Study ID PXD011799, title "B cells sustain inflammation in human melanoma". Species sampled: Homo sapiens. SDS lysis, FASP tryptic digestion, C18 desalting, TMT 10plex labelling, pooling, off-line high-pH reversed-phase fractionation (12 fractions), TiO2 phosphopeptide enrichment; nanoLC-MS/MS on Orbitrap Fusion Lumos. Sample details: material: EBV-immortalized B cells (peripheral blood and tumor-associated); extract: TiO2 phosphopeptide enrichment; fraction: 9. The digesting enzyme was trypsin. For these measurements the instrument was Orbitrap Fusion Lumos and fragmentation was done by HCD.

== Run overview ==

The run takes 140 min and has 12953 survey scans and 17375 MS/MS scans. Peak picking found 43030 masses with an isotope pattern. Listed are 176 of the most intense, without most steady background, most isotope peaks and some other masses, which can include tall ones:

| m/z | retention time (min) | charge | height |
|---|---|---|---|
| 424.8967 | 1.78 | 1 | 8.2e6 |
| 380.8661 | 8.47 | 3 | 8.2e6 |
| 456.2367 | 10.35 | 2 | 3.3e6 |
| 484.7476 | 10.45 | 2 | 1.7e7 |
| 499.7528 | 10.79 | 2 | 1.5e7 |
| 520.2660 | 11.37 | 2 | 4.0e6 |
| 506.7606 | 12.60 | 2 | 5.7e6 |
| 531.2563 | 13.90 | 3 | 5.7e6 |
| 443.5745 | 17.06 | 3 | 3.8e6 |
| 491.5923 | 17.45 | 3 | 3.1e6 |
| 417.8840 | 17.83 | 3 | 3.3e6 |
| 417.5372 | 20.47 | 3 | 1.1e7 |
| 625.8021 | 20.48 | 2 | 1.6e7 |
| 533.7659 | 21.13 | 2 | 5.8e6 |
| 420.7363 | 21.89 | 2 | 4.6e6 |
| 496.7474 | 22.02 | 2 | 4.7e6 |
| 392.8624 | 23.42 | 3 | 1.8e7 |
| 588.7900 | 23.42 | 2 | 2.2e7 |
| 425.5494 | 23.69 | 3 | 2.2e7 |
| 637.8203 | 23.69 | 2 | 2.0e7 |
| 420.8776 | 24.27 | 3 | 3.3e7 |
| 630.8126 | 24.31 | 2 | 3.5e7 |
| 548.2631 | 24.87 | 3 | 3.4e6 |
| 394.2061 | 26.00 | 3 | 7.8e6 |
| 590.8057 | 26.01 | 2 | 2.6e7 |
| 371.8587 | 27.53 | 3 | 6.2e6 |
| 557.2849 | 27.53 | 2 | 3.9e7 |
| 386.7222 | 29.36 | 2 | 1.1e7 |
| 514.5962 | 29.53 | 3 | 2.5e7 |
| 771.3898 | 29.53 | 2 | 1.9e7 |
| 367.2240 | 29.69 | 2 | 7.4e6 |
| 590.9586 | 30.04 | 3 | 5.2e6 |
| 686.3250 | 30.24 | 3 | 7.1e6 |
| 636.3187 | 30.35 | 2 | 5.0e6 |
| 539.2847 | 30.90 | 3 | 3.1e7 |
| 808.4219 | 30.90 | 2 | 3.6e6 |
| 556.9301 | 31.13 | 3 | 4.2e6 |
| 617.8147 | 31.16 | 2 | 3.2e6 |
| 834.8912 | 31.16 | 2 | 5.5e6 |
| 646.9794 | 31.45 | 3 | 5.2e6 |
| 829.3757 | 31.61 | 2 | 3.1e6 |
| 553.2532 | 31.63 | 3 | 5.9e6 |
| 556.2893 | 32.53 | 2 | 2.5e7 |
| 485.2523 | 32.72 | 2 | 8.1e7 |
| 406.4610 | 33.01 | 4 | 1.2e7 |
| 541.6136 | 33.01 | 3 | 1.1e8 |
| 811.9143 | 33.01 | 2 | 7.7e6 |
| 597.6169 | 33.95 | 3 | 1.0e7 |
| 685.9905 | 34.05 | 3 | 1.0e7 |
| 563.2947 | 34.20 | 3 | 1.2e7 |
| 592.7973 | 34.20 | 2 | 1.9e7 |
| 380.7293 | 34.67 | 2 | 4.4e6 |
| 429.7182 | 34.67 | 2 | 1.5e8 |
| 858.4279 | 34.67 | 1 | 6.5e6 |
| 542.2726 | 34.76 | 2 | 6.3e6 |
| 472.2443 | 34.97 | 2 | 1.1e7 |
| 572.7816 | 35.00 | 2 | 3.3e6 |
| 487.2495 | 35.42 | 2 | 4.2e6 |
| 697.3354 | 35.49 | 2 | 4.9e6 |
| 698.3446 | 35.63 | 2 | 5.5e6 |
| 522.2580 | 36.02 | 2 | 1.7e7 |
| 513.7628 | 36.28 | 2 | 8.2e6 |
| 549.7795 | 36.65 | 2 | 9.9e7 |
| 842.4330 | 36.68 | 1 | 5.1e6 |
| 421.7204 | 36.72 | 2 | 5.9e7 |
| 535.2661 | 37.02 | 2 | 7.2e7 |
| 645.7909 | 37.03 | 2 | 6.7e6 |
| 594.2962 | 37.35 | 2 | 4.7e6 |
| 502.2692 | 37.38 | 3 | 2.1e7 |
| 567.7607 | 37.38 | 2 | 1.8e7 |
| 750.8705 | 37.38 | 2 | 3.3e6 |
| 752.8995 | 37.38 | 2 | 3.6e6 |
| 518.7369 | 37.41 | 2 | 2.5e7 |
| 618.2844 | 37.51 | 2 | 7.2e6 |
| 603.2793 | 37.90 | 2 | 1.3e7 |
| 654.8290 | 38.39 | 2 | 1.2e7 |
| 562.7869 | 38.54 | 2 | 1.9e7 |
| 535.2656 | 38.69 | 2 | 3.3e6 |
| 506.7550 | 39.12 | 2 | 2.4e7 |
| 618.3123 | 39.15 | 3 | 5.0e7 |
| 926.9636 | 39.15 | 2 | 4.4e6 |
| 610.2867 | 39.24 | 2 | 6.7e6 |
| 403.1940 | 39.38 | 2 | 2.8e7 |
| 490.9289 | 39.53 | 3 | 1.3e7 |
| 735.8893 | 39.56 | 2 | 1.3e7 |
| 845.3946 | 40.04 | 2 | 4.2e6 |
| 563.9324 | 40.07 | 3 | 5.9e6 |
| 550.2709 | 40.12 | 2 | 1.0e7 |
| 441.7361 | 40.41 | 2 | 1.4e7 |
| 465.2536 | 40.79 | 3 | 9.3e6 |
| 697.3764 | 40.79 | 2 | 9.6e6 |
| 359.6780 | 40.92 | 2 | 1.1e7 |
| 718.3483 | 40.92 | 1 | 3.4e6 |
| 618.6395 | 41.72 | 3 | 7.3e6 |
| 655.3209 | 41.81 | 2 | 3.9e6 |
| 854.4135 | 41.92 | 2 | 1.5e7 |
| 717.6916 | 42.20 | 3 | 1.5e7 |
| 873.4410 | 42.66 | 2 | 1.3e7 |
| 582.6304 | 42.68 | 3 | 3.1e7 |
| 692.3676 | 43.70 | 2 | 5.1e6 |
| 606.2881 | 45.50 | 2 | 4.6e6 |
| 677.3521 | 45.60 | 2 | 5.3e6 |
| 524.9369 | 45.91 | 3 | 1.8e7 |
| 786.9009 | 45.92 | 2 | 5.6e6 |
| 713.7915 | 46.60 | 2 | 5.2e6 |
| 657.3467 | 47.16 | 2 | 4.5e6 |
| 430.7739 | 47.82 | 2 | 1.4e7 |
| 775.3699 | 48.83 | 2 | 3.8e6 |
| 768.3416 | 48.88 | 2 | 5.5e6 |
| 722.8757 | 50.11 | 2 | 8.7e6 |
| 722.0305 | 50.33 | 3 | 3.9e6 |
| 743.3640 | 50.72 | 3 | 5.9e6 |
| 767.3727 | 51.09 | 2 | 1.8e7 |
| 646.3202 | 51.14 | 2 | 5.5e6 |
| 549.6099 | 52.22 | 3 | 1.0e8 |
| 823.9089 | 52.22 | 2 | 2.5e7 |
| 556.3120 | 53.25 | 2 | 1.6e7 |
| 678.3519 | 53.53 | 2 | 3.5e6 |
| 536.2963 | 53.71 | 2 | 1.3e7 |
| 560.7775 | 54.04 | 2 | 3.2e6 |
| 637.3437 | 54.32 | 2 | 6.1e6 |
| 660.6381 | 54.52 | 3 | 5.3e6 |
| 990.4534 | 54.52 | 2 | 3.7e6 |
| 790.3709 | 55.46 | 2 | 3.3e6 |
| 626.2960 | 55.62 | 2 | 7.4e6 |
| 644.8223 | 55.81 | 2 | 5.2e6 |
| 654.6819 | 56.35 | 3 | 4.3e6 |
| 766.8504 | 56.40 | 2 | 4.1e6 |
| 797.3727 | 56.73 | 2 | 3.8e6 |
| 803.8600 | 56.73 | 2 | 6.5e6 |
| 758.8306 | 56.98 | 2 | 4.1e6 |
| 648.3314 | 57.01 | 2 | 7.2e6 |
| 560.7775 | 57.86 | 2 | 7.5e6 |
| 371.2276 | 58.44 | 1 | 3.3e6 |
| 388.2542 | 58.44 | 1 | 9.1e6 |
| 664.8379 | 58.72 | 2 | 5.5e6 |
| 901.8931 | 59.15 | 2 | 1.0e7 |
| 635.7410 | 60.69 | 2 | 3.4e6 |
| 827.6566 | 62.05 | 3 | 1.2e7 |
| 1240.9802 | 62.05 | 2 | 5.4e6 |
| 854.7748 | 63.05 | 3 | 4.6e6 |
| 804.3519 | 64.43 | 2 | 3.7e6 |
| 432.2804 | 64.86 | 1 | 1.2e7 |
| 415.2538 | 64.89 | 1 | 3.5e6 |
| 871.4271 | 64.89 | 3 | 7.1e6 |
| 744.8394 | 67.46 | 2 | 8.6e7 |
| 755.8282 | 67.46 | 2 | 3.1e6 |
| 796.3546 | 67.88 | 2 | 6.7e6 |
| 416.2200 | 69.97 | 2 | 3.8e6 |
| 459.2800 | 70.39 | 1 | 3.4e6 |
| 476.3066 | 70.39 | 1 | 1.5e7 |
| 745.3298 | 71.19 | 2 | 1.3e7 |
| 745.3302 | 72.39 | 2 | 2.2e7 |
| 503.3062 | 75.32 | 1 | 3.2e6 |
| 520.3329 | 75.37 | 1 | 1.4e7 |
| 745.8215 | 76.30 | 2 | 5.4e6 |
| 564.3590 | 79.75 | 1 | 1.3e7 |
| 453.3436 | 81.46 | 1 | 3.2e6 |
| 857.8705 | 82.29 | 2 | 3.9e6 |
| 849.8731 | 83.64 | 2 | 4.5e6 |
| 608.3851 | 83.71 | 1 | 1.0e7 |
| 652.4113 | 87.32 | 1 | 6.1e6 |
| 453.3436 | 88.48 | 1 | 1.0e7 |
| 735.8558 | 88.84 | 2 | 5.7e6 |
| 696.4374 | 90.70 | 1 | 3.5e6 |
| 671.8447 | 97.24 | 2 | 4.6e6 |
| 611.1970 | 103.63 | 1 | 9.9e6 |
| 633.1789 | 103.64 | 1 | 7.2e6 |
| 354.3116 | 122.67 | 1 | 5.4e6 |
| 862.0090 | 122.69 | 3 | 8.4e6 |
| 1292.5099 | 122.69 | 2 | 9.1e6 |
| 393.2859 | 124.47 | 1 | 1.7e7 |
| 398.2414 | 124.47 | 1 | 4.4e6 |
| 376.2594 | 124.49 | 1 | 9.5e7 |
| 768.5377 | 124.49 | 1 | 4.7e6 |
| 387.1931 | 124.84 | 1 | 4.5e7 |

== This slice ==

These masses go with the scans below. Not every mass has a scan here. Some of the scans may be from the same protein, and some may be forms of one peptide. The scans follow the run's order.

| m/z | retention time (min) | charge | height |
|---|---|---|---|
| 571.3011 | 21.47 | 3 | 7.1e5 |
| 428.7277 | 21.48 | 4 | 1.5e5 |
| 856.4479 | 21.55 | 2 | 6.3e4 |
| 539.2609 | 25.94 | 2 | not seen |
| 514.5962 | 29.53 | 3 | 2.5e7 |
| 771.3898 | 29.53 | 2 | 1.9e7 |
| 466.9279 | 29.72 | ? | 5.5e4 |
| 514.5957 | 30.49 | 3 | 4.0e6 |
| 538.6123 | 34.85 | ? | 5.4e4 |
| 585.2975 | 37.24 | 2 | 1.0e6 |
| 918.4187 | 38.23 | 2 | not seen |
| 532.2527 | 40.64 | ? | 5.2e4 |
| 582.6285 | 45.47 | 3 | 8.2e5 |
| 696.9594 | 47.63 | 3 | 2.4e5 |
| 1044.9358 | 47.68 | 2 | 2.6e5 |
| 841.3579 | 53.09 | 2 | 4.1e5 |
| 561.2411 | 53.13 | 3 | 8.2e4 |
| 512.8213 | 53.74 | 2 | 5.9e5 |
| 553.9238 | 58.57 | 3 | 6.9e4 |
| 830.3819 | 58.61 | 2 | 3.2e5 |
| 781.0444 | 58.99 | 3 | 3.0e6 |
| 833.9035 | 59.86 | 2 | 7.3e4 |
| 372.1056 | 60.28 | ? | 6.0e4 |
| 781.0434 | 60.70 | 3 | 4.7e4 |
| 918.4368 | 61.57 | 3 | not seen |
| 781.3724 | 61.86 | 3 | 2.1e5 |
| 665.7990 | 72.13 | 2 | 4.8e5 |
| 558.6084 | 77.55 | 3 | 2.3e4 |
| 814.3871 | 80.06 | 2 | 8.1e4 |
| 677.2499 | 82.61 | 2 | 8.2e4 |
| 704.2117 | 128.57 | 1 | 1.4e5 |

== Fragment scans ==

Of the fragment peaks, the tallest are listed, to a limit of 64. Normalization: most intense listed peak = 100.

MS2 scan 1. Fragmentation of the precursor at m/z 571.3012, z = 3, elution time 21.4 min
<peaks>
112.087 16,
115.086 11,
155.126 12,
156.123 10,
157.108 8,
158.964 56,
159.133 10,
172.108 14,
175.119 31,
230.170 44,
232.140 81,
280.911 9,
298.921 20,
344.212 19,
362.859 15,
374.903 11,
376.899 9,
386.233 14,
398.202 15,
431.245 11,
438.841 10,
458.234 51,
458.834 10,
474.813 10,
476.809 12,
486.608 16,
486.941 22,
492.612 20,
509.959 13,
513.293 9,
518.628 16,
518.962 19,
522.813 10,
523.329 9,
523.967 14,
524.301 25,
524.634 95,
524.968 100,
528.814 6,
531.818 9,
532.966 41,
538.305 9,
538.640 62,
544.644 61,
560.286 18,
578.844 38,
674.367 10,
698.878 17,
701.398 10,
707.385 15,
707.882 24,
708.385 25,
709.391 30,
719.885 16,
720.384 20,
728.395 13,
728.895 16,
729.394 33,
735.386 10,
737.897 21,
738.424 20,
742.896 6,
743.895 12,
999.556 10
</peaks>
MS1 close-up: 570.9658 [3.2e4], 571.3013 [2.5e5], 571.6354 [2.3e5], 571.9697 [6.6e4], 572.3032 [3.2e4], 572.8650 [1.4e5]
Match: [+229.1629]-NSERK[+229.1629]T[+79.9663]PEGR
How sure: almost certain, 99%
From: Mitochondrial import receptor subunit TOM70 (TOMM70, O94826)
Matched peaks:
- 112.087: immonium R-NH3
- 157.108: y1-H2O
- 175.119: y1
- 230.170: tag ion
- 232.140: y2
- 344.212: b1
- 431.245: b2
- 458.234: y4
- 528.814: b5-NH3 2+
- 538.640: prec-H3PO4 3+
- 560.286: b3
- 578.844: b6-H3PO4 2+

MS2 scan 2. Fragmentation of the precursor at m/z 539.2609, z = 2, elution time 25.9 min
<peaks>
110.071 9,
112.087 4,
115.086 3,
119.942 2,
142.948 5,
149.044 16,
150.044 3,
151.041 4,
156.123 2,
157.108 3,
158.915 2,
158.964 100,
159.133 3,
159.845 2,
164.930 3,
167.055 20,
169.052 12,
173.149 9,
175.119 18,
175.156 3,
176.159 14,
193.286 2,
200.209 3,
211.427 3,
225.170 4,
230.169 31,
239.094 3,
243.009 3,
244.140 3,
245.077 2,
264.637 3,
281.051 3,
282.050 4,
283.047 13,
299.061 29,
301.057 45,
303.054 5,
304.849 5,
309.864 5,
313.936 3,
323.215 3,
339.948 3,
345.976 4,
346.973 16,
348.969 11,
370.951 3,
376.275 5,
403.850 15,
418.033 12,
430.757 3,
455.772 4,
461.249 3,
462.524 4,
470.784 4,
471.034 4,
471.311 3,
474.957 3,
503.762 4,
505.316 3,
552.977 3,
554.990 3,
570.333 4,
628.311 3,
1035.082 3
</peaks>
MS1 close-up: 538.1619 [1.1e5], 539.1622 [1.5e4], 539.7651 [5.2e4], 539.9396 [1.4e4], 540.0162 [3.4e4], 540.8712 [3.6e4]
Match: no reliable match

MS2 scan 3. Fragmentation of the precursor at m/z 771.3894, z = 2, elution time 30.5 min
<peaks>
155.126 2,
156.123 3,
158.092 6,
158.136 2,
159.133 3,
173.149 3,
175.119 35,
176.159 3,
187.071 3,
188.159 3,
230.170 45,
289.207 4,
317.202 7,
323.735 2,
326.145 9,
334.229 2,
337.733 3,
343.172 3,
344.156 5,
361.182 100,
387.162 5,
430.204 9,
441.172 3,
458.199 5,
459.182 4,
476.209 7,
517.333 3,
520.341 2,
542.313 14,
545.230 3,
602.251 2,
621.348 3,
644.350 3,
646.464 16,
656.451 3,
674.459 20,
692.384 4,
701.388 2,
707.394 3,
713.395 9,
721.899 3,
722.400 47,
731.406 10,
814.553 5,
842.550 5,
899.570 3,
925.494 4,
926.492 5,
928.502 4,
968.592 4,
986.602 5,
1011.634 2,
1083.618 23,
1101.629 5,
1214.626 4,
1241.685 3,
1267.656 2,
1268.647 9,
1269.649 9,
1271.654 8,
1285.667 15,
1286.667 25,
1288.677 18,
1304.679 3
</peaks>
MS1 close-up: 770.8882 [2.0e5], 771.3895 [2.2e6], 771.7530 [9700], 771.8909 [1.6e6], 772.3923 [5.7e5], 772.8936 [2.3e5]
Match: [+229.1629]-SK[+229.1629]PAGS[+79.9663]DGER
How sure: almost certain, 99%
From: Heterogeneous nuclear ribonucleoprotein U-like protein 2 (HNRNPUL2, Q1KMD3)
Matched peaks:
- 158.092: y1-NH3
- 175.119: y1
- 187.071: internal GE
- 230.170: tag ion
- 289.207: a1
- 317.202: b1
- 343.172: y3-H2O
- 344.156: y3-NH3
- 361.182: y3
- 458.199: y4-H2O
- 459.182: y4-NH3
- 476.209: y4
- 542.313: b7-H3PO4 2+
- 545.230: y5-H3PO4
- 602.251: y6-H3PO4
- 646.464: a2
- 656.451: b2-H2O
- 674.459: b2
- 722.400: prec-H3PO4 2+
- 814.553: a4
- 842.550: b4
- 899.570: b5
- 968.592: b6-H3PO4
- 1083.618: b7-H3PO4

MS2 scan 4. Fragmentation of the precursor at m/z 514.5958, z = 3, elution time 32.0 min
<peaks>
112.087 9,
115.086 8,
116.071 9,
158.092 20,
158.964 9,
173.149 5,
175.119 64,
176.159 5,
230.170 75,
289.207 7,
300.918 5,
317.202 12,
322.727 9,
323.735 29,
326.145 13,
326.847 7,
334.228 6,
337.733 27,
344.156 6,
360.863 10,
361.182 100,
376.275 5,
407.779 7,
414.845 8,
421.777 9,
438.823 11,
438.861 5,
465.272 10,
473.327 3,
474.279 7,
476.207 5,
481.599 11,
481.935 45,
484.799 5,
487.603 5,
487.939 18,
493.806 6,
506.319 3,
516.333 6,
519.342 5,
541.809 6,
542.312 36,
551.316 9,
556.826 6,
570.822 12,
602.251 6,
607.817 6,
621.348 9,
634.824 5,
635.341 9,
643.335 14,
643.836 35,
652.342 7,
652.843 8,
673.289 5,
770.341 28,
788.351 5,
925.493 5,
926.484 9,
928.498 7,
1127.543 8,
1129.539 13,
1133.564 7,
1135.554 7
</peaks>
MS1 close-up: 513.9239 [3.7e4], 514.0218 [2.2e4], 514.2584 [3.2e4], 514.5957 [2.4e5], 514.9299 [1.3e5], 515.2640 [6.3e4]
Same neutral mass as scan 3, in a different charge state. The peaks in common include scan 3's b1, y1, y3 and y4.
Match: [+229.1629]-SK[+229.1629]PAGS[+79.9663]DGER
How sure: almost certain, 99%
From: Heterogeneous nuclear ribonucleoprotein U-like protein 2 (HNRNPUL2, Q1KMD3)
Matched peaks:
- 112.087: immonium R-NH3
- 158.092: y1-NH3
- 175.119: y1
- 230.170: tag ion
- 289.207: a1
- 317.202: b1
- 337.733: b2 2+
- 344.156: y3-NH3
- 361.182: y3
- 421.777: b4 2+
- 476.207: y4
- 481.935: prec-H3PO4 3+
- 484.799: b6-H3PO4 2+
- 542.312: b7-H3PO4 2+
- 570.822: b8-H3PO4 2+
- 602.251: y6-H3PO4
- 635.341: b9-H3PO4 2+
- 673.289: y7-H3PO4
- 770.341: y8-H3PO4

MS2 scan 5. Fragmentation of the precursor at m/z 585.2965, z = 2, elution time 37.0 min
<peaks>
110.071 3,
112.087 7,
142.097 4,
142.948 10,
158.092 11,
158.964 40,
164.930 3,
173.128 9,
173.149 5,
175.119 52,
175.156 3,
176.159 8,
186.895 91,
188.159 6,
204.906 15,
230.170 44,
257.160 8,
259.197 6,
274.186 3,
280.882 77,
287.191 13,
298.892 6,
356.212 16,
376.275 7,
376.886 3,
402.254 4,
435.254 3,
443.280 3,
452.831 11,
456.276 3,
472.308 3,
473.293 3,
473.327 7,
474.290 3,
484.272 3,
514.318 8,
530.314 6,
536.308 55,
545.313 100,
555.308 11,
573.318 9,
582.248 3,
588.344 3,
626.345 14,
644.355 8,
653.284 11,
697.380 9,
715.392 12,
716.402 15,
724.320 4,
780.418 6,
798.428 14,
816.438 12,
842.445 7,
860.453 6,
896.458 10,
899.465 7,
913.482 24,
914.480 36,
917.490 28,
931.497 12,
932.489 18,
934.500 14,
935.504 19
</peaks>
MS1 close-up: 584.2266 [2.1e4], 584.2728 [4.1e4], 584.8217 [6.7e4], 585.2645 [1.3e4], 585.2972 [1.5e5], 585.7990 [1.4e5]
Match: [+229.1629]-GS[+79.9663]GAAAATVR
How sure: almost certain, 99%
From: Conserved oligomeric Golgi complex subunit 5 (COG5, Q9UP83)
Matched peaks:
- 112.087: immonium R-NH3
- 158.092: y1-NH3
- 175.119: y1
- 230.170: tag ion
- 257.160: y2-NH3
- 259.197: a1
- 274.186: y2
- 287.191: b1
- 356.212: b2-H3PO4
- 484.272: b4-H3PO4
- 536.308: prec-H3PO4 2+
- 555.308: b5-H3PO4
- 582.248: b4
- 588.344: y6
- 626.345: b6-H3PO4
- 653.284: b5
- 697.380: b7-H3PO4
- 716.402: y8
- 724.320: b6
- 798.428: b8-H3PO4

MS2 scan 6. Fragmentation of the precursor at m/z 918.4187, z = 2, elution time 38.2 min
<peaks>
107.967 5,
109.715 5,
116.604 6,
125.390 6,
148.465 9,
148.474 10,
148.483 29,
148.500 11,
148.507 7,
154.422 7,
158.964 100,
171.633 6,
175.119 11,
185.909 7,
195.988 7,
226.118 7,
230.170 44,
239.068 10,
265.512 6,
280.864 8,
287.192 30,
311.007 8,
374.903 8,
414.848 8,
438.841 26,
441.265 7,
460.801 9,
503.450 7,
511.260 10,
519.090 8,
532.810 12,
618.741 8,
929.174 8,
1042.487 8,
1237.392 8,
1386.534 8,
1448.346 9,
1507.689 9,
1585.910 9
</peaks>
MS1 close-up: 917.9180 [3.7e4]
Match: no peptide assigned

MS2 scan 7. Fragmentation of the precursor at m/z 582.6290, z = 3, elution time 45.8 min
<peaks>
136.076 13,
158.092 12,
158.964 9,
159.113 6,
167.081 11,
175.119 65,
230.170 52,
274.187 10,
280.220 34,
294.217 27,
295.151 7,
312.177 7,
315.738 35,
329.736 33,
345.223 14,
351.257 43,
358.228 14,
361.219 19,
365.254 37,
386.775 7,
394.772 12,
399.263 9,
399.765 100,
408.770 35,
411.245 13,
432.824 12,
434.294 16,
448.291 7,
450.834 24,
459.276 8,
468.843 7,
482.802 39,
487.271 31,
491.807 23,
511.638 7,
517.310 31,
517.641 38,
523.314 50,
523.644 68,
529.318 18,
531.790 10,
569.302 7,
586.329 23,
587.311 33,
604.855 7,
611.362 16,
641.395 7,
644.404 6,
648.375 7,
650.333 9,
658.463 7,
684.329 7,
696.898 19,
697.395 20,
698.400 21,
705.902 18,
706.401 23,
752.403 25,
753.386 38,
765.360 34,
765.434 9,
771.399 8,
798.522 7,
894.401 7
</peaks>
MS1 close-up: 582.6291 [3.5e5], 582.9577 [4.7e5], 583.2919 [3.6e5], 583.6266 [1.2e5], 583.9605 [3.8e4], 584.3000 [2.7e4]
Match: [+229.1629]-QEYDESGPSIVHR
How sure: highly likely, 95%
From: Actin, cytoplasmic 2 (ACTG1, P63261) (or a close relative)
Matched peaks:
- 136.076: immonium Y
- 158.092: y1-NH3
- 175.119: y1
- 230.170: tag ion
- 295.151: y2-NH3
- 312.177: y2
- 358.228: b1
- 411.245: y3
- 459.276: a2
- 487.271: b2
- 611.362: y5
- 650.333: b3
- 765.360: b4
- 765.434: y7
- 894.401: b5

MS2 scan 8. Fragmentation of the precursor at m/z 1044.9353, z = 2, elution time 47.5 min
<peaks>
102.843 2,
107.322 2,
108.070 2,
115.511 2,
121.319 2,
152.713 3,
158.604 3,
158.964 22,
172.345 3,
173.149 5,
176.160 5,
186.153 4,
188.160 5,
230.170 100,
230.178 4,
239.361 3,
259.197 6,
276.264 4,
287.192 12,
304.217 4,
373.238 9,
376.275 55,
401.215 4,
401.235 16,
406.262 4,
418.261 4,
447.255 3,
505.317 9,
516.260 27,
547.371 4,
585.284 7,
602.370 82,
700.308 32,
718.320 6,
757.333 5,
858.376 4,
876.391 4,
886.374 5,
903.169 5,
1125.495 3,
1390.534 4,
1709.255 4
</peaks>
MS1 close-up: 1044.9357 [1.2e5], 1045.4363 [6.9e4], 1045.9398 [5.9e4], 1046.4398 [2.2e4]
Match: [+229.1629]-GNDS[+79.9663]DGEGESDDPEK[+229.1629]
How sure: highly likely, 90%
Other contenders: [+229.1629]-GNDSDGEGES[+79.9663]DDPEK[+229.1629], less likely, 10%
Positional isomers that this scan does not fully resolve.
From: Vacuolar protein sorting-associated protein 4B (VPS4B, O75351)
Matched peaks, taking the likeliest candidate:
- 230.170: tag ion
- 259.197: a1
- 287.192: b1
- 373.238: a2
- 376.275: y1
- 401.235: b2
- 505.317: y2
- 516.260: b3
- 585.284: b4-H3PO4
- 602.370: y3
- 700.308: b5-H3PO4
- 757.333: b6-H3PO4
- 886.374: b7-H3PO4

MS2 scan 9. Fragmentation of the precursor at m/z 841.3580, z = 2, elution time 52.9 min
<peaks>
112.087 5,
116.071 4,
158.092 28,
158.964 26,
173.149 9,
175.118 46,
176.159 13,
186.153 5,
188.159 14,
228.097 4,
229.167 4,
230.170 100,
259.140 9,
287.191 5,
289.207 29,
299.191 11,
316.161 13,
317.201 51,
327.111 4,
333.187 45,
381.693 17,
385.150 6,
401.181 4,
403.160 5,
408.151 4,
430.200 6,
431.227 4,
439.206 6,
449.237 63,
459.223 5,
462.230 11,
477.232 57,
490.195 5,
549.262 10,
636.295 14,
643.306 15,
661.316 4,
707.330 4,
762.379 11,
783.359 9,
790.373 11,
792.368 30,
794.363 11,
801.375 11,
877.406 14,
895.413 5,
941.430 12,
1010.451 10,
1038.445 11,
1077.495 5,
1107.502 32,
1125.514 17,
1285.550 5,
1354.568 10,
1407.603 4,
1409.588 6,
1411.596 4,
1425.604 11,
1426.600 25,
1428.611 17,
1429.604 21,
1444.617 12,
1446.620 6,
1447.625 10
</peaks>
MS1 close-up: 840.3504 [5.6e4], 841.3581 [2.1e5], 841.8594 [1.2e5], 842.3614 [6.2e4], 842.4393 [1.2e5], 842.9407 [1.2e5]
Match: [+229.1629]-SC[+57.0215]PS[+79.9663]FSASSEGTR
How sure: highly likely, 95%
From: Deoxycytidine kinase (DCK, P27707)
Matched peaks:
- 112.087: immonium R-NH3
- 158.092: y1-NH3
- 175.118: y1
- 230.170: tag ion
- 259.140: y2-NH3
- 289.207: a1
- 316.161: y3-NH3
- 317.201: b1
- 333.187: y3
- 449.237: a2
- 459.223: b2-H2O
- 462.230: y4
- 477.232: b2
- 549.262: y5
- 636.295: y6
- 643.306: b4-H3PO4
- 707.330: y7
- 790.373: b5-H3PO4
- 792.368: prec-H3PO4 2+
- 794.363: y8
- 877.406: b6-H3PO4
- 941.430: y9
- 1010.451: y10-H3PO4
- 1107.502: y11-H3PO4

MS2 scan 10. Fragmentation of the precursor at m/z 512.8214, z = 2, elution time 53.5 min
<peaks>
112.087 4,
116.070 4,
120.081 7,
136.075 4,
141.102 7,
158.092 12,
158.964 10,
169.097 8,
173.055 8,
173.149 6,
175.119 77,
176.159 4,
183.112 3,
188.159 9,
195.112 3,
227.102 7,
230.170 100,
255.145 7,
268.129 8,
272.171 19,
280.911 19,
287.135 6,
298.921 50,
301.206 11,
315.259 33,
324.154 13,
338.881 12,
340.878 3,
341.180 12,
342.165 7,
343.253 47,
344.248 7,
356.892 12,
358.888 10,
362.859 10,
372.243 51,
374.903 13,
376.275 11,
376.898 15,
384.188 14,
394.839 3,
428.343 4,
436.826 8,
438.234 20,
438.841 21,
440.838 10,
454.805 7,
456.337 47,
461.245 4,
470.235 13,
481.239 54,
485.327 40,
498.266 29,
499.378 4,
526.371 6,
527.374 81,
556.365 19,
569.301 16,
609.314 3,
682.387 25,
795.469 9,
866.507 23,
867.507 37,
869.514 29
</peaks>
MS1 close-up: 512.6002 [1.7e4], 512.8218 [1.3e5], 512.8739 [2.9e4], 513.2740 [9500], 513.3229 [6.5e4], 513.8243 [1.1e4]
Match: [+229.1629]-IIAPPER
How sure: less likely, 30%
Other contenders: something unlisted, more likely than not, 70%
From: Actin, cytoplasmic 2 (ACTG1, P63261) (or a close relative), if the peptide is right
Matched peaks:
- 112.087: immonium R-NH3
- 158.092: y1-NH3
- 175.119: y1
- 230.170: tag ion
- 287.135: y2-NH3
- 315.259: a1
- 324.154: internal PPE
- 343.253: b1
- 384.188: y3-NH3
- 428.343: a2
- 456.337: b2
- 481.239: y4-NH3
- 498.266: y4
- 499.378: a3
- 527.374: b3
- 569.301: y5
- 682.387: y6

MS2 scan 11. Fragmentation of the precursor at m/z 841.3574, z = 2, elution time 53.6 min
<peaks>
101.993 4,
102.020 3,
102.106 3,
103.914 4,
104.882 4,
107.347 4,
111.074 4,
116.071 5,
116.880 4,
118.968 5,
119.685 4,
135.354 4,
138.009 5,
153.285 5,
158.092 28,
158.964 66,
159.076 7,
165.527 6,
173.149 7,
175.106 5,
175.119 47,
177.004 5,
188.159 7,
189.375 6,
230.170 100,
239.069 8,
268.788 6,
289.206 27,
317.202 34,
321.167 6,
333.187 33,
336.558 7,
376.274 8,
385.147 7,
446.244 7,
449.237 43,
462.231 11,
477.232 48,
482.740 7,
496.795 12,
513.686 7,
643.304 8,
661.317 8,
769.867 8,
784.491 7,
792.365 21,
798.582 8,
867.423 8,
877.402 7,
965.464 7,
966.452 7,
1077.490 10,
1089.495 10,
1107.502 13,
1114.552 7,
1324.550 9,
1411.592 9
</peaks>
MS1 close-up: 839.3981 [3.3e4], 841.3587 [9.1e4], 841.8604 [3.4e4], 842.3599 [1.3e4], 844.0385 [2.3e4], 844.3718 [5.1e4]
Match: [+229.1629]-SC[+57.0215]PSFSASS[+79.9663]EGTR
How sure: about even, 50%
Other contenders: [+229.1629]-SC[+57.0215]PSFSAS[+79.9663]SEGTR, less likely, 35%; [+229.1629]-SC[+57.0215]PSFS[+79.9663]ASSEGTR, less likely, 15%
Positional isomers that this scan does not fully resolve.
From: Deoxycytidine kinase (DCK, P27707)
Matched peaks, taking the likeliest candidate:
- 158.092: y1-NH3
- 159.076: internal SA
- 175.119: y1
- 230.170: tag ion
- 289.206: a1
- 317.202: b1
- 333.187: y3
- 385.147: y7-H2O 2+
- 449.237: a2
- 462.231: y4
- 477.232: b2
- 643.304: b4-H2O
- 661.317: b4
- 792.365: prec-H3PO4 2+
- 877.402: b6-H2O
- 966.452: b7
- 1107.502: y11-H3PO4

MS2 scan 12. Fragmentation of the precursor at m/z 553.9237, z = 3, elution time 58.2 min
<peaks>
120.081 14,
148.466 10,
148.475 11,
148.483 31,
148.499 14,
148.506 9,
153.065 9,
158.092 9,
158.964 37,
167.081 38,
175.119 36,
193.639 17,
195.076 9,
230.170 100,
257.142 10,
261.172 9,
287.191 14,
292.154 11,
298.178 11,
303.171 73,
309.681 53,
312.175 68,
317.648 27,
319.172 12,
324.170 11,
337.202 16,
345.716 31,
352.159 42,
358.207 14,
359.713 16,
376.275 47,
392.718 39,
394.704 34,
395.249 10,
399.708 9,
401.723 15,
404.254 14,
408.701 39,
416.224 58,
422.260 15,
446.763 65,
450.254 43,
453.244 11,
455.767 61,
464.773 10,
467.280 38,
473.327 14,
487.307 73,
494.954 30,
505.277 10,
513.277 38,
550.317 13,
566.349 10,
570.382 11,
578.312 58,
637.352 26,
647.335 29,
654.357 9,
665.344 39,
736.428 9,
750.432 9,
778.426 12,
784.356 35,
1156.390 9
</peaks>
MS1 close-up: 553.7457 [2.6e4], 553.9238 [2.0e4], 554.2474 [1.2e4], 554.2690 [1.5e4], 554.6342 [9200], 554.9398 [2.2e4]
Match: [+229.1629]-GYQSLSDS[+79.9663]PPGSR
How sure: highly likely, 90%
Other contenders: [+229.1629]-GYQSLS[+79.9663]DSPPGSR, less likely, 5%
Positional isomers that this scan does not fully resolve.
From: Semaphorin-4B (SEMA4B, Q9NPR2)
Matched peaks, taking the likeliest candidate:
- 158.092: y1-NH3
- 175.119: y1
- 230.170: tag ion
- 257.142: y5 2+
- 287.191: b1
- 319.172: y3
- 416.224: y4
- 422.260: a2
- 450.254: b2
- 513.277: y5
- 550.317: a3
- 578.312: b3
- 637.352: a4
- 647.335: b4-H2O
- 665.344: b4
- 750.432: a5
- 778.426: b5
- 784.356: y8-H3PO4

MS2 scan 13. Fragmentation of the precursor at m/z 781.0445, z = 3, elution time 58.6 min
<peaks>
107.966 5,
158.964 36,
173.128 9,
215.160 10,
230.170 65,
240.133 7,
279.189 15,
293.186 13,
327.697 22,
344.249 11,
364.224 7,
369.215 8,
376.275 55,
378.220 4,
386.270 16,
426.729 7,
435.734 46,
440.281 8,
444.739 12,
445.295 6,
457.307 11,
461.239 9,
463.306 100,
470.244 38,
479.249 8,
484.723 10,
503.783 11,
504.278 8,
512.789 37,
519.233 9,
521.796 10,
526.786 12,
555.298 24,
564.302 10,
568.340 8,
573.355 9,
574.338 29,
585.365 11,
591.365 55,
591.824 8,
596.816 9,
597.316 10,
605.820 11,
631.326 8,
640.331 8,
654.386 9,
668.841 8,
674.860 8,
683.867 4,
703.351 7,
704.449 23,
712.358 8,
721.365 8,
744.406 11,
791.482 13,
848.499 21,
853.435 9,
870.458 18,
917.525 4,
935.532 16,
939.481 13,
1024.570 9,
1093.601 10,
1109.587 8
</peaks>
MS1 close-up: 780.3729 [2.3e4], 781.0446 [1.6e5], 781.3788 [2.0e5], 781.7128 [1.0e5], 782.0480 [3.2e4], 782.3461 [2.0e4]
Match: [+229.1629]-RAQS[+79.9663]TDS[+79.9663]LGTSGSLQSK[+229.1629]
How sure: more likely than not, 65%
Other contenders: [+229.1629]-RAQS[+79.9663]TDSLGT[+79.9663]SGSLQSK[+229.1629], less likely, 25%
Positional isomers that this scan does not fully resolve.
From: Rab GTPase-binding effector protein 1 (RABEP1, Q15276)
Matched peaks, taking the likeliest candidate:
- 230.170: tag ion
- 293.186: b3 2+
- 327.697: b4-H3PO4 2+
- 376.275: y1
- 378.220: b5-H3PO4 2+
- 386.270: b1
- 435.734: b6-H3PO4 2+
- 440.281: b2-NH3
- 445.295: y2-H2O
- 457.307: b2
- 463.306: y2
- 484.723: b6 2+
- 519.233: b7-H3PO4 2+
- 568.340: b3-NH3
- 573.355: y3-H2O
- 574.338: y3-NH3
- 585.365: b3
- 591.365: y3
- 654.386: b4-H3PO4
- 704.449: y4
- 791.482: y5
- 848.499: y6
- 870.458: b6-H3PO4
- 917.525: y7-H2O
- 935.532: y7
- 1093.601: y9

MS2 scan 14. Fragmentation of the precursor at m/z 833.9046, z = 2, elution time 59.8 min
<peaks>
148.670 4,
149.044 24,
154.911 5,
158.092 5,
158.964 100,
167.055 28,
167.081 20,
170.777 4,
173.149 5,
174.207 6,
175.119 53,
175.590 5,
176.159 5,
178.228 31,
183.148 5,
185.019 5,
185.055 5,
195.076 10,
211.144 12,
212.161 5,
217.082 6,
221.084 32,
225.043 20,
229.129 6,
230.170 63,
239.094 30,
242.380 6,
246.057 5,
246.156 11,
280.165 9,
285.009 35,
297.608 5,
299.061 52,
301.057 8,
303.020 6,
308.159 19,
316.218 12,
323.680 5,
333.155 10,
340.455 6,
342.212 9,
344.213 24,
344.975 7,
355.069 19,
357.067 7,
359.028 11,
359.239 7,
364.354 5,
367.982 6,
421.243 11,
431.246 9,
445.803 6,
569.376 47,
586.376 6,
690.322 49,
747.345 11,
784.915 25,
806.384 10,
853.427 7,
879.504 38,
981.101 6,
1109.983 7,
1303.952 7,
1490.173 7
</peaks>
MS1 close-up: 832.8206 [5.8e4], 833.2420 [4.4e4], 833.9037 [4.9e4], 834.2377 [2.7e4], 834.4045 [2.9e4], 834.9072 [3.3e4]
Match: [+229.1629]-NSGSDGSPS[+79.9663]PLLAR
How sure: about even, 55%
Other contenders: [+229.1629]-NSGSDGS[+79.9663]PSPLLAR, about even, 45%
Positional isomers that this scan does not fully resolve.
From: Nck-associated protein 5-like (NCKAP5L, Q9HCH0)
Matched peaks, taking the likeliest candidate:
- 158.092: y1-NH3
- 175.119: y1
- 229.129: y2-NH3
- 230.170: tag ion
- 246.156: y2
- 316.218: a1
- 342.212: y3-NH3
- 344.213: b1
- 359.239: y3
- 431.246: b2
- 569.376: y5
- 690.322: b5
- 747.345: b6
- 784.915: prec-H3PO4 2+
- 879.504: y9-H3PO4

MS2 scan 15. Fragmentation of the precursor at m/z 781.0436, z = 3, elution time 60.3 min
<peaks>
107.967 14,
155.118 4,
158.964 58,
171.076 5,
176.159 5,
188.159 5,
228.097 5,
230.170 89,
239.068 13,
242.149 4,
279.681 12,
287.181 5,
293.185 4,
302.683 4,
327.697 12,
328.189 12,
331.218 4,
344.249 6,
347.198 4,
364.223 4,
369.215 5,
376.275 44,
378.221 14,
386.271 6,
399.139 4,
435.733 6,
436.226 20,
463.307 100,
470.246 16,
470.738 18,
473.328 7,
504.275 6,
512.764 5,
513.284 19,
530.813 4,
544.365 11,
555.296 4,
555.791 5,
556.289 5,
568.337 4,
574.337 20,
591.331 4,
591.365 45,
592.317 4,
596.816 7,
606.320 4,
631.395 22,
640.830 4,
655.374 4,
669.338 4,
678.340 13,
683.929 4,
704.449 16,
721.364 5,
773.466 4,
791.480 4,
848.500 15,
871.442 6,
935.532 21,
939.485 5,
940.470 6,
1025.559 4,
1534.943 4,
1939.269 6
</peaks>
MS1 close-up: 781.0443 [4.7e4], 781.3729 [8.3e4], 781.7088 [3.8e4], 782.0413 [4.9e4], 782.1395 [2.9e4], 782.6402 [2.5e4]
Match: [+229.1629]-RAQS[+79.9663]TDS[+79.9663]LGTSGSLQSK[+229.1629]
How sure: about even, 55%
Other contenders: [+229.1629]-RAQS[+79.9663]TDSLGT[+79.9663]SGSLQSK[+229.1629], less likely, 20%; [+229.1629]-RAQST[+79.9663]DS[+79.9663]LGTSGSLQSK[+229.1629], less likely, 15%; [+229.1629]-RAQST[+79.9663]DSLGT[+79.9663]SGSLQSK[+229.1629], less likely, 5%
Positional isomers that this scan does not fully resolve.
From: Rab GTPase-binding effector protein 1 (RABEP1, Q15276)
Matched peaks, taking the likeliest candidate:
- 230.170: tag ion
- 242.149: internal LQ
- 287.181: y3-H2O 2+
- 293.185: b3 2+
- 327.697: b4-H3PO4 2+
- 376.275: y1
- 378.221: b5-H3PO4 2+
- 386.271: b1
- 435.733: b6-H3PO4 2+
- 463.307: y2
- 568.337: b3-NH3
- 574.337: y3-NH3
- 591.365: y3
- 678.340: y11-H2O 2+
- 704.449: y4
- 773.466: y5-H2O
- 791.480: y5
- 848.500: y6
- 935.532: y7

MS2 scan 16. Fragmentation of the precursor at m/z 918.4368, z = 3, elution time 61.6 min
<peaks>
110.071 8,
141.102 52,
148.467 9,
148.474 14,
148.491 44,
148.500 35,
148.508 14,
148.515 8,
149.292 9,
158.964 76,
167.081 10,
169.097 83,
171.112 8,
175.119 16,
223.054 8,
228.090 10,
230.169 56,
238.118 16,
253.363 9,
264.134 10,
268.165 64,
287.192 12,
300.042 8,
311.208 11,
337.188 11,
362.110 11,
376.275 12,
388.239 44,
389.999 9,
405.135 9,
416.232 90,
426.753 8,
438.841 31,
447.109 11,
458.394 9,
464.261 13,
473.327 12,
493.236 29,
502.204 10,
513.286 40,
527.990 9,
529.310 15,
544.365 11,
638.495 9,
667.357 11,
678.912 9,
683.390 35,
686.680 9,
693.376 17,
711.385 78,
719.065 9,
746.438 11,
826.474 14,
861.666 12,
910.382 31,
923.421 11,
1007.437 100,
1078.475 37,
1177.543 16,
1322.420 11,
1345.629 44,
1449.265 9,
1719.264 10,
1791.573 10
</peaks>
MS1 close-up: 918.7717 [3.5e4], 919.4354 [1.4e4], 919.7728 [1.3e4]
Match: [+229.1629]-GEPPTPPS[+79.9663]PAPAPAVAPGGSSESSSGR
How sure: highly likely, 90%
From: Protein capicua homolog (CIC, Q96RK0)
Matched peaks:
- 175.119: y1
- 230.169: tag ion
- 238.118: y5-H2O 2+
- 268.165: internal PAV
- 287.192: b1
- 337.188: internal PAPA
- 362.110: internal PPS[+79.9663]
- 388.239: a2
- 416.232: b2
- 493.236: y5
- 513.286: b3
- 683.390: a5
- 693.376: b5-H2O
- 711.385: b5
- 910.382: y10
- 1007.437: y11
- 1078.475: y12
- 1177.543: y13
- 1345.629: y15

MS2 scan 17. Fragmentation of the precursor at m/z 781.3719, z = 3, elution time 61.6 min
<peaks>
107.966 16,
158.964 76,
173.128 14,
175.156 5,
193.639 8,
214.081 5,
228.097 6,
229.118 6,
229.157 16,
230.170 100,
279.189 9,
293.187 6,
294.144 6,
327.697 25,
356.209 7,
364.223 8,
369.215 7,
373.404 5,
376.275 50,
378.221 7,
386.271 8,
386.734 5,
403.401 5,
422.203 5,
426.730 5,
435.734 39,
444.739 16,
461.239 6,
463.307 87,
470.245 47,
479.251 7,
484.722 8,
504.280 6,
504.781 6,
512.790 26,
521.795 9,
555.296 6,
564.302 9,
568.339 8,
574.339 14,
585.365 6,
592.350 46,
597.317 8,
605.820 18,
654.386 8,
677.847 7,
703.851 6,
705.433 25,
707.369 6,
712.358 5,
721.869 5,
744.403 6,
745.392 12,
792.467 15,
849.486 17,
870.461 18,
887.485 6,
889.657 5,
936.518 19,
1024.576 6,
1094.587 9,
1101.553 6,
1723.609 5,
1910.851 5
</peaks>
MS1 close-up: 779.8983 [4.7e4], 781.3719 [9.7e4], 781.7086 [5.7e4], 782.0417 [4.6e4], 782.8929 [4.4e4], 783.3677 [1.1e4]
Match: [+229.1629]-RAQSTDS[+79.9663]LGT[+79.9663]SGSLQ[+0.9840]SK[+229.1629]
How sure: highly likely, 90%
From: Rab GTPase-binding effector protein 1 (RABEP1, Q15276)
Matched peaks:
- 193.639: b1 2+
- 229.157: b2 2+
- 230.170: tag ion
- 293.187: b3 2+
- 327.697: b4-H2O 2+
- 376.275: y1
- 378.221: b5-H2O 2+
- 386.271: b1
- 435.734: b6-H2O 2+
- 444.739: b6 2+
- 463.307: y2
- 479.251: b7-H3PO4 2+
- 564.302: b9-H3PO4 2+
- 568.339: b3-NH3
- 574.339: y3-H2O
- 585.365: b3
- 592.350: y3
- 654.386: b4-H2O
- 705.433: y4
- 792.467: y5
- 849.486: y6
- 870.461: b6-H2O
- 936.518: y7

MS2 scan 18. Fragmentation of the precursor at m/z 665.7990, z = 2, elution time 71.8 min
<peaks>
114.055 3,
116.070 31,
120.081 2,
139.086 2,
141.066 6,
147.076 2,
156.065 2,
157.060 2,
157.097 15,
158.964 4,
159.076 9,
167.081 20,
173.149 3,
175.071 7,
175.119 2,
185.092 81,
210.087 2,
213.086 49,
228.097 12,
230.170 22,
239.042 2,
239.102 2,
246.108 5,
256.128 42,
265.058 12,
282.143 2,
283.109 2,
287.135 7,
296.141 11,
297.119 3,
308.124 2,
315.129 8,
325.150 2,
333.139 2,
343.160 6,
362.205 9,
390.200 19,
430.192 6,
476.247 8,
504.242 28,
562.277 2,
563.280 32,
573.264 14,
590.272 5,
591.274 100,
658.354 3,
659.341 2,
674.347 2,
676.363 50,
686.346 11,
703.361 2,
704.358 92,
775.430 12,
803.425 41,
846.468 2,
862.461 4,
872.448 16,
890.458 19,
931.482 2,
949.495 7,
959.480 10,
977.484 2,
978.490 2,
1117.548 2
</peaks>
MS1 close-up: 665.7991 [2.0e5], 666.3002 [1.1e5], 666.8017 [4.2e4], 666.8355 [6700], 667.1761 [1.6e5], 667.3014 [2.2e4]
Match: [+229.1629]-C[+57.0215]NSLVSSAS[+79.9663]P
How sure: almost certain, 99%
From: Coiled-coil domain-containing protein 138 (CCDC138, Q96M89)
Matched peaks:
- 116.070: y1
- 141.066: internal SA-H2O
- 147.076: internal SS-CO
- 157.060: internal SS-H2O
- 159.076: internal SA
- 175.071: internal SS
- 185.092: y2-H3PO4
- 228.097: internal SSA-H2O
- 230.170: tag ion
- 239.042: internal AS[+79.9663]
- 246.108: internal SSA
- 256.128: y3-H3PO4
- 265.058: y2-H2O
- 343.160: y4-H3PO4
- 362.205: a1
- 390.200: b1
- 430.192: y5-H3PO4
- 476.247: a2
- 504.242: b2
- 563.280: a3
- 573.264: b3-H2O
- 591.274: b3
- 676.363: a4
- 686.346: b4-H2O
- 704.358: b4
- 775.430: a5
- 803.425: b5
- 862.461: a6
- 872.448: b6-H2O
- 890.458: b6
- 949.495: a7
- 959.480: b7-H2O
- 977.484: b7
- 978.490: b7 isotope
- 1117.548: b9-H3PO4

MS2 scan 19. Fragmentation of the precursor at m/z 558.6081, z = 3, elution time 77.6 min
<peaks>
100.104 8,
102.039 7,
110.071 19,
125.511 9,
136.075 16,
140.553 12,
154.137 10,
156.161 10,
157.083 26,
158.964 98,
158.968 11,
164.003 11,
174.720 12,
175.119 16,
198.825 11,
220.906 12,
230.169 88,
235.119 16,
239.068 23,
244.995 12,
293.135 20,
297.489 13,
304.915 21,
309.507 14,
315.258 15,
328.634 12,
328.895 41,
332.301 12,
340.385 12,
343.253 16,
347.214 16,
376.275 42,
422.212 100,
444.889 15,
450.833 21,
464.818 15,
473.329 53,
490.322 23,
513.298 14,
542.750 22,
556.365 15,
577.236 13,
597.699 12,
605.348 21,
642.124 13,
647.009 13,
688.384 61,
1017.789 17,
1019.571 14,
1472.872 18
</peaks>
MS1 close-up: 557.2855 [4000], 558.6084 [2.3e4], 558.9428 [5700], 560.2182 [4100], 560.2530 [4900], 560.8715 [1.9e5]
Match: [+229.1629]-LFDT[+79.9663]PHT[+79.9663]PK[+229.1629]
How sure: almost certain, 99%
From: Wee1-like protein kinase (WEE1, P30291)
Matched peaks:
- 110.071: immonium H
- 230.169: tag ion
- 315.258: a1
- 343.253: b1
- 347.214: y4-H3PO4 2+
- 376.275: y1
- 473.329: y2
- 490.322: b2
- 556.365: y3-H3PO4
- 605.348: b3
- 688.384: b4-H3PO4

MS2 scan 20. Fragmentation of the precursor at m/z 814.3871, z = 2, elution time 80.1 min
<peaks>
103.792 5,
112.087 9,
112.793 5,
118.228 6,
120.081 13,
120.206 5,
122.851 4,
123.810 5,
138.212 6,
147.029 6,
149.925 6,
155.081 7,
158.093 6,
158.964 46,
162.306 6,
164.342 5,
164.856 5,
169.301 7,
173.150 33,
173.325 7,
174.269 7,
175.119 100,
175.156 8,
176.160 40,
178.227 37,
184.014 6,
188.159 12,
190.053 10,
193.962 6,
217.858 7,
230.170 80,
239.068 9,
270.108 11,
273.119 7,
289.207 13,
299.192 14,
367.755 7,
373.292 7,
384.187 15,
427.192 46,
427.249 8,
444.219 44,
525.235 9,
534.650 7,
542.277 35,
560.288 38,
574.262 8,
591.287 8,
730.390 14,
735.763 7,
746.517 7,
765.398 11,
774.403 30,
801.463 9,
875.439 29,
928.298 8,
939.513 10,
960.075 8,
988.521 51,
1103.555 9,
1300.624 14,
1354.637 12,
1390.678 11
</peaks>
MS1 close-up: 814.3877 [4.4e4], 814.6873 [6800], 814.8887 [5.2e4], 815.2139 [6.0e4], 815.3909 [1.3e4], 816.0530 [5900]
Match: [+229.1629]-S[+79.9663]QDLGVQFPGDR
How sure: almost certain, 99%
From: Protein capicua homolog (CIC, Q96RK0)
Matched peaks:
- 112.087: immonium R-NH3
- 120.081: immonium F
- 158.093: y1-NH3
- 175.119: y1
- 230.170: tag ion
- 270.108: internal PGD
- 273.119: y2-NH3
- 427.192: y4-NH3
- 427.249: b2-H3PO4
- 444.219: y4
- 525.235: b2
- 542.277: b3-H3PO4
- 574.262: y5-NH3
- 591.287: y5
- 765.398: prec-H3PO4 2+
- 875.439: y8
- 939.513: b7-H3PO4
- 988.521: y9
- 1103.555: y10

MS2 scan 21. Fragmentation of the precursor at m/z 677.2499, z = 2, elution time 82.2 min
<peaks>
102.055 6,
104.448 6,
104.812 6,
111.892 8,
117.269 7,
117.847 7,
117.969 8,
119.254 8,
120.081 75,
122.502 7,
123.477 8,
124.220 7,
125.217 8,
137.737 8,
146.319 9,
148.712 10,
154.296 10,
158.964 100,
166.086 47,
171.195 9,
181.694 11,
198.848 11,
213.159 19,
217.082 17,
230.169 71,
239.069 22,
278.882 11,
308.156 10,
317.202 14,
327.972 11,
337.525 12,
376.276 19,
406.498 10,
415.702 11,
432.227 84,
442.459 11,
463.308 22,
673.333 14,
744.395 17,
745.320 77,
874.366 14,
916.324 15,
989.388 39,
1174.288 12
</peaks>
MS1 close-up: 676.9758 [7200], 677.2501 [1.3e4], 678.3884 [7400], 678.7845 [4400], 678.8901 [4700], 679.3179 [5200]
Match: [+229.1629]-SDES[+79.9663]DEDTF
How sure: almost certain, 99%
From: UDP-sugar transporter protein SLC35A5 (SLC35A5, Q9BS91)
Matched peaks:
- 102.055: immonium E
- 120.081: immonium F
- 166.086: y1
- 230.169: tag ion
- 317.202: b1
- 432.227: b2
- 745.320: b5-H3PO4
- 874.366: b6-H3PO4
- 989.388: b7-H3PO4

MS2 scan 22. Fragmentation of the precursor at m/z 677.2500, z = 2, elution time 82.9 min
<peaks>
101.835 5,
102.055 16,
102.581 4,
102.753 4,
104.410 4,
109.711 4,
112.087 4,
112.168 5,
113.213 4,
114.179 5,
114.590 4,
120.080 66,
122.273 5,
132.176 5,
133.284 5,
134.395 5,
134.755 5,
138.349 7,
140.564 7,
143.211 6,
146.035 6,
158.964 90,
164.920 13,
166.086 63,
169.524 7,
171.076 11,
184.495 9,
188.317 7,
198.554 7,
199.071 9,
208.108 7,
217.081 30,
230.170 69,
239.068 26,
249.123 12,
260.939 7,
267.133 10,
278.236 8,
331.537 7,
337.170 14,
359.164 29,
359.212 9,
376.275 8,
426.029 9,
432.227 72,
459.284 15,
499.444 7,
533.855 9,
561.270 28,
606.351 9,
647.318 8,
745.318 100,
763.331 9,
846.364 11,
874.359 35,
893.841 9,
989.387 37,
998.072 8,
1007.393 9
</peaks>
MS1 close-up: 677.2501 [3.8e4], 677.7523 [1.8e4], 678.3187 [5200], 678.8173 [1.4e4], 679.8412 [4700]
Match: [+229.1629]-SDES[+79.9663]DEDTF
How sure: almost certain, 98%
From: UDP-sugar transporter protein SLC35A5 (SLC35A5, Q9BS91)
Matched peaks:
- 102.055: immonium E
- 120.080: immonium F
- 166.086: y1
- 199.071: internal DT-H2O
- 217.081: internal DT
- 230.170: tag ion
- 249.123: y2-H2O
- 267.133: y2
- 432.227: b2
- 561.270: b3
- 745.318: b5-H3PO4
- 874.359: b6-H3PO4
- 989.387: b7-H3PO4

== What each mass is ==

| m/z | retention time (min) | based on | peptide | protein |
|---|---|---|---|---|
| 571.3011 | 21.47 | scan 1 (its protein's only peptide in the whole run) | [+229.1629]-NSERK[+229.1629]T[+79.9663]PEGR | TOMM70 (rests on one peptide) |
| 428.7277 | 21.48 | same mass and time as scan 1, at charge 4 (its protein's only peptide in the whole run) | [+229.1629]-NSERK[+229.1629]T[+79.9663]PEGR | TOMM70 (rests on one peptide) |
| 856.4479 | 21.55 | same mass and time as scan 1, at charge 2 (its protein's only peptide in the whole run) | [+229.1629]-NSERK[+229.1629]T[+79.9663]PEGR | TOMM70 (rests on one peptide) |
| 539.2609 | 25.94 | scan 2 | unlabelled | - |
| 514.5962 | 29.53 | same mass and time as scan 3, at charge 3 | [+229.1629]-SK[+229.1629]PAGS[+79.9663]DGER | HNRNPUL2 |
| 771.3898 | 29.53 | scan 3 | [+229.1629]-SK[+229.1629]PAGS[+79.9663]DGER | HNRNPUL2 |
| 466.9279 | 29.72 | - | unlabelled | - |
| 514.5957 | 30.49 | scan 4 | [+229.1629]-SK[+229.1629]PAGS[+79.9663]DGER | HNRNPUL2 |
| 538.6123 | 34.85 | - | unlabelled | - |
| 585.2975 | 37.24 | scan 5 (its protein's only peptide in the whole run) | [+229.1629]-GS[+79.9663]GAAAATVR | COG5 (rests on one peptide) |
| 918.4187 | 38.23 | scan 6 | unlabelled | - |
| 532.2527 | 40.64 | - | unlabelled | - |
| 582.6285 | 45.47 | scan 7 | [+229.1629]-QEYDESGPSIVHR | ACTG1 (or a close relative) |
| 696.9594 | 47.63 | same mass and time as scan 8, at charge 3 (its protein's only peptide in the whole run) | [+229.1629]-GNDS[+79.9663]DGEGESDDPEK[+229.1629] (site uncertain) | VPS4B (rests on one peptide) |
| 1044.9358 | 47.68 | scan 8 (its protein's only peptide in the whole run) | [+229.1629]-GNDS[+79.9663]DGEGESDDPEK[+229.1629] (site uncertain) | VPS4B (rests on one peptide) |
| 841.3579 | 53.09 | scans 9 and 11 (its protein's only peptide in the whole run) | [+229.1629]-SC[+57.0215]PS[+79.9663]FSASSEGTR | DCK (rests on one peptide) |
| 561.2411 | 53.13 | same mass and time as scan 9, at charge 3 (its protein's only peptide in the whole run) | [+229.1629]-SC[+57.0215]PS[+79.9663]FSASSEGTR | DCK (rests on one peptide) |
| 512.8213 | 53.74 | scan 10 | [+229.1629]-IIAPPER (only a guess) | ACTG1 (or a close relative), if the peptide is right |
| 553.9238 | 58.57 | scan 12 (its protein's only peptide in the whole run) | [+229.1629]-GYQSLSDS[+79.9663]PPGSR (site uncertain) | SEMA4B (rests on one peptide) |
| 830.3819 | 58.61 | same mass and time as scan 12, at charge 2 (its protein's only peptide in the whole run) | [+229.1629]-GYQSLSDS[+79.9663]PPGSR (site uncertain) | SEMA4B (rests on one peptide) |
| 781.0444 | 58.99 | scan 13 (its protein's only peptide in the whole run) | [+229.1629]-RAQS[+79.9663]TDS[+79.9663]LGTSGSLQSK[+229.1629] (site uncertain) | RABEP1 (rests on one peptide) |
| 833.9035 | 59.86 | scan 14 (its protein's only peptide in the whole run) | [+229.1629]-NSGSDGSPS[+79.9663]PLLAR (site uncertain) | NCKAP5L (rests on one peptide) |
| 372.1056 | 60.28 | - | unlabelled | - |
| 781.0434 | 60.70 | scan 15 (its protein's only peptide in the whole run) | [+229.1629]-RAQS[+79.9663]TDS[+79.9663]LGTSGSLQSK[+229.1629] (site uncertain) | RABEP1 (rests on one peptide) |
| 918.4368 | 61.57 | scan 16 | [+229.1629]-GEPPTPPS[+79.9663]PAPAPAVAPGGSSESSSGR | CIC |
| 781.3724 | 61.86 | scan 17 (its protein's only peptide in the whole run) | [+229.1629]-RAQSTDS[+79.9663]LGT[+79.9663]SGSLQ[+0.9840]SK[+229.1629] | RABEP1 (rests on one peptide) |
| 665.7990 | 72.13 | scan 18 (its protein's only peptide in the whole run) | [+229.1629]-C[+57.0215]NSLVSSAS[+79.9663]P | CCDC138 (rests on one peptide) |
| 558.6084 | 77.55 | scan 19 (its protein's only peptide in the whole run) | [+229.1629]-LFDT[+79.9663]PHT[+79.9663]PK[+229.1629] | WEE1 (rests on one peptide) |
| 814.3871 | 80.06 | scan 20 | [+229.1629]-S[+79.9663]QDLGVQFPGDR | CIC |
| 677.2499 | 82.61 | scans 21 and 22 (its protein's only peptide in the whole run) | [+229.1629]-SDES[+79.9663]DEDTF | SLC35A5 (rests on one peptide) |
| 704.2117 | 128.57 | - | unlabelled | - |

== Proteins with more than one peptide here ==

- Scans 16 and 20: 2 peptides of Protein capicua homolog (CIC, Q96RK0). These scans cover residues 227-238 and 2196-2222 of its 2517 residues.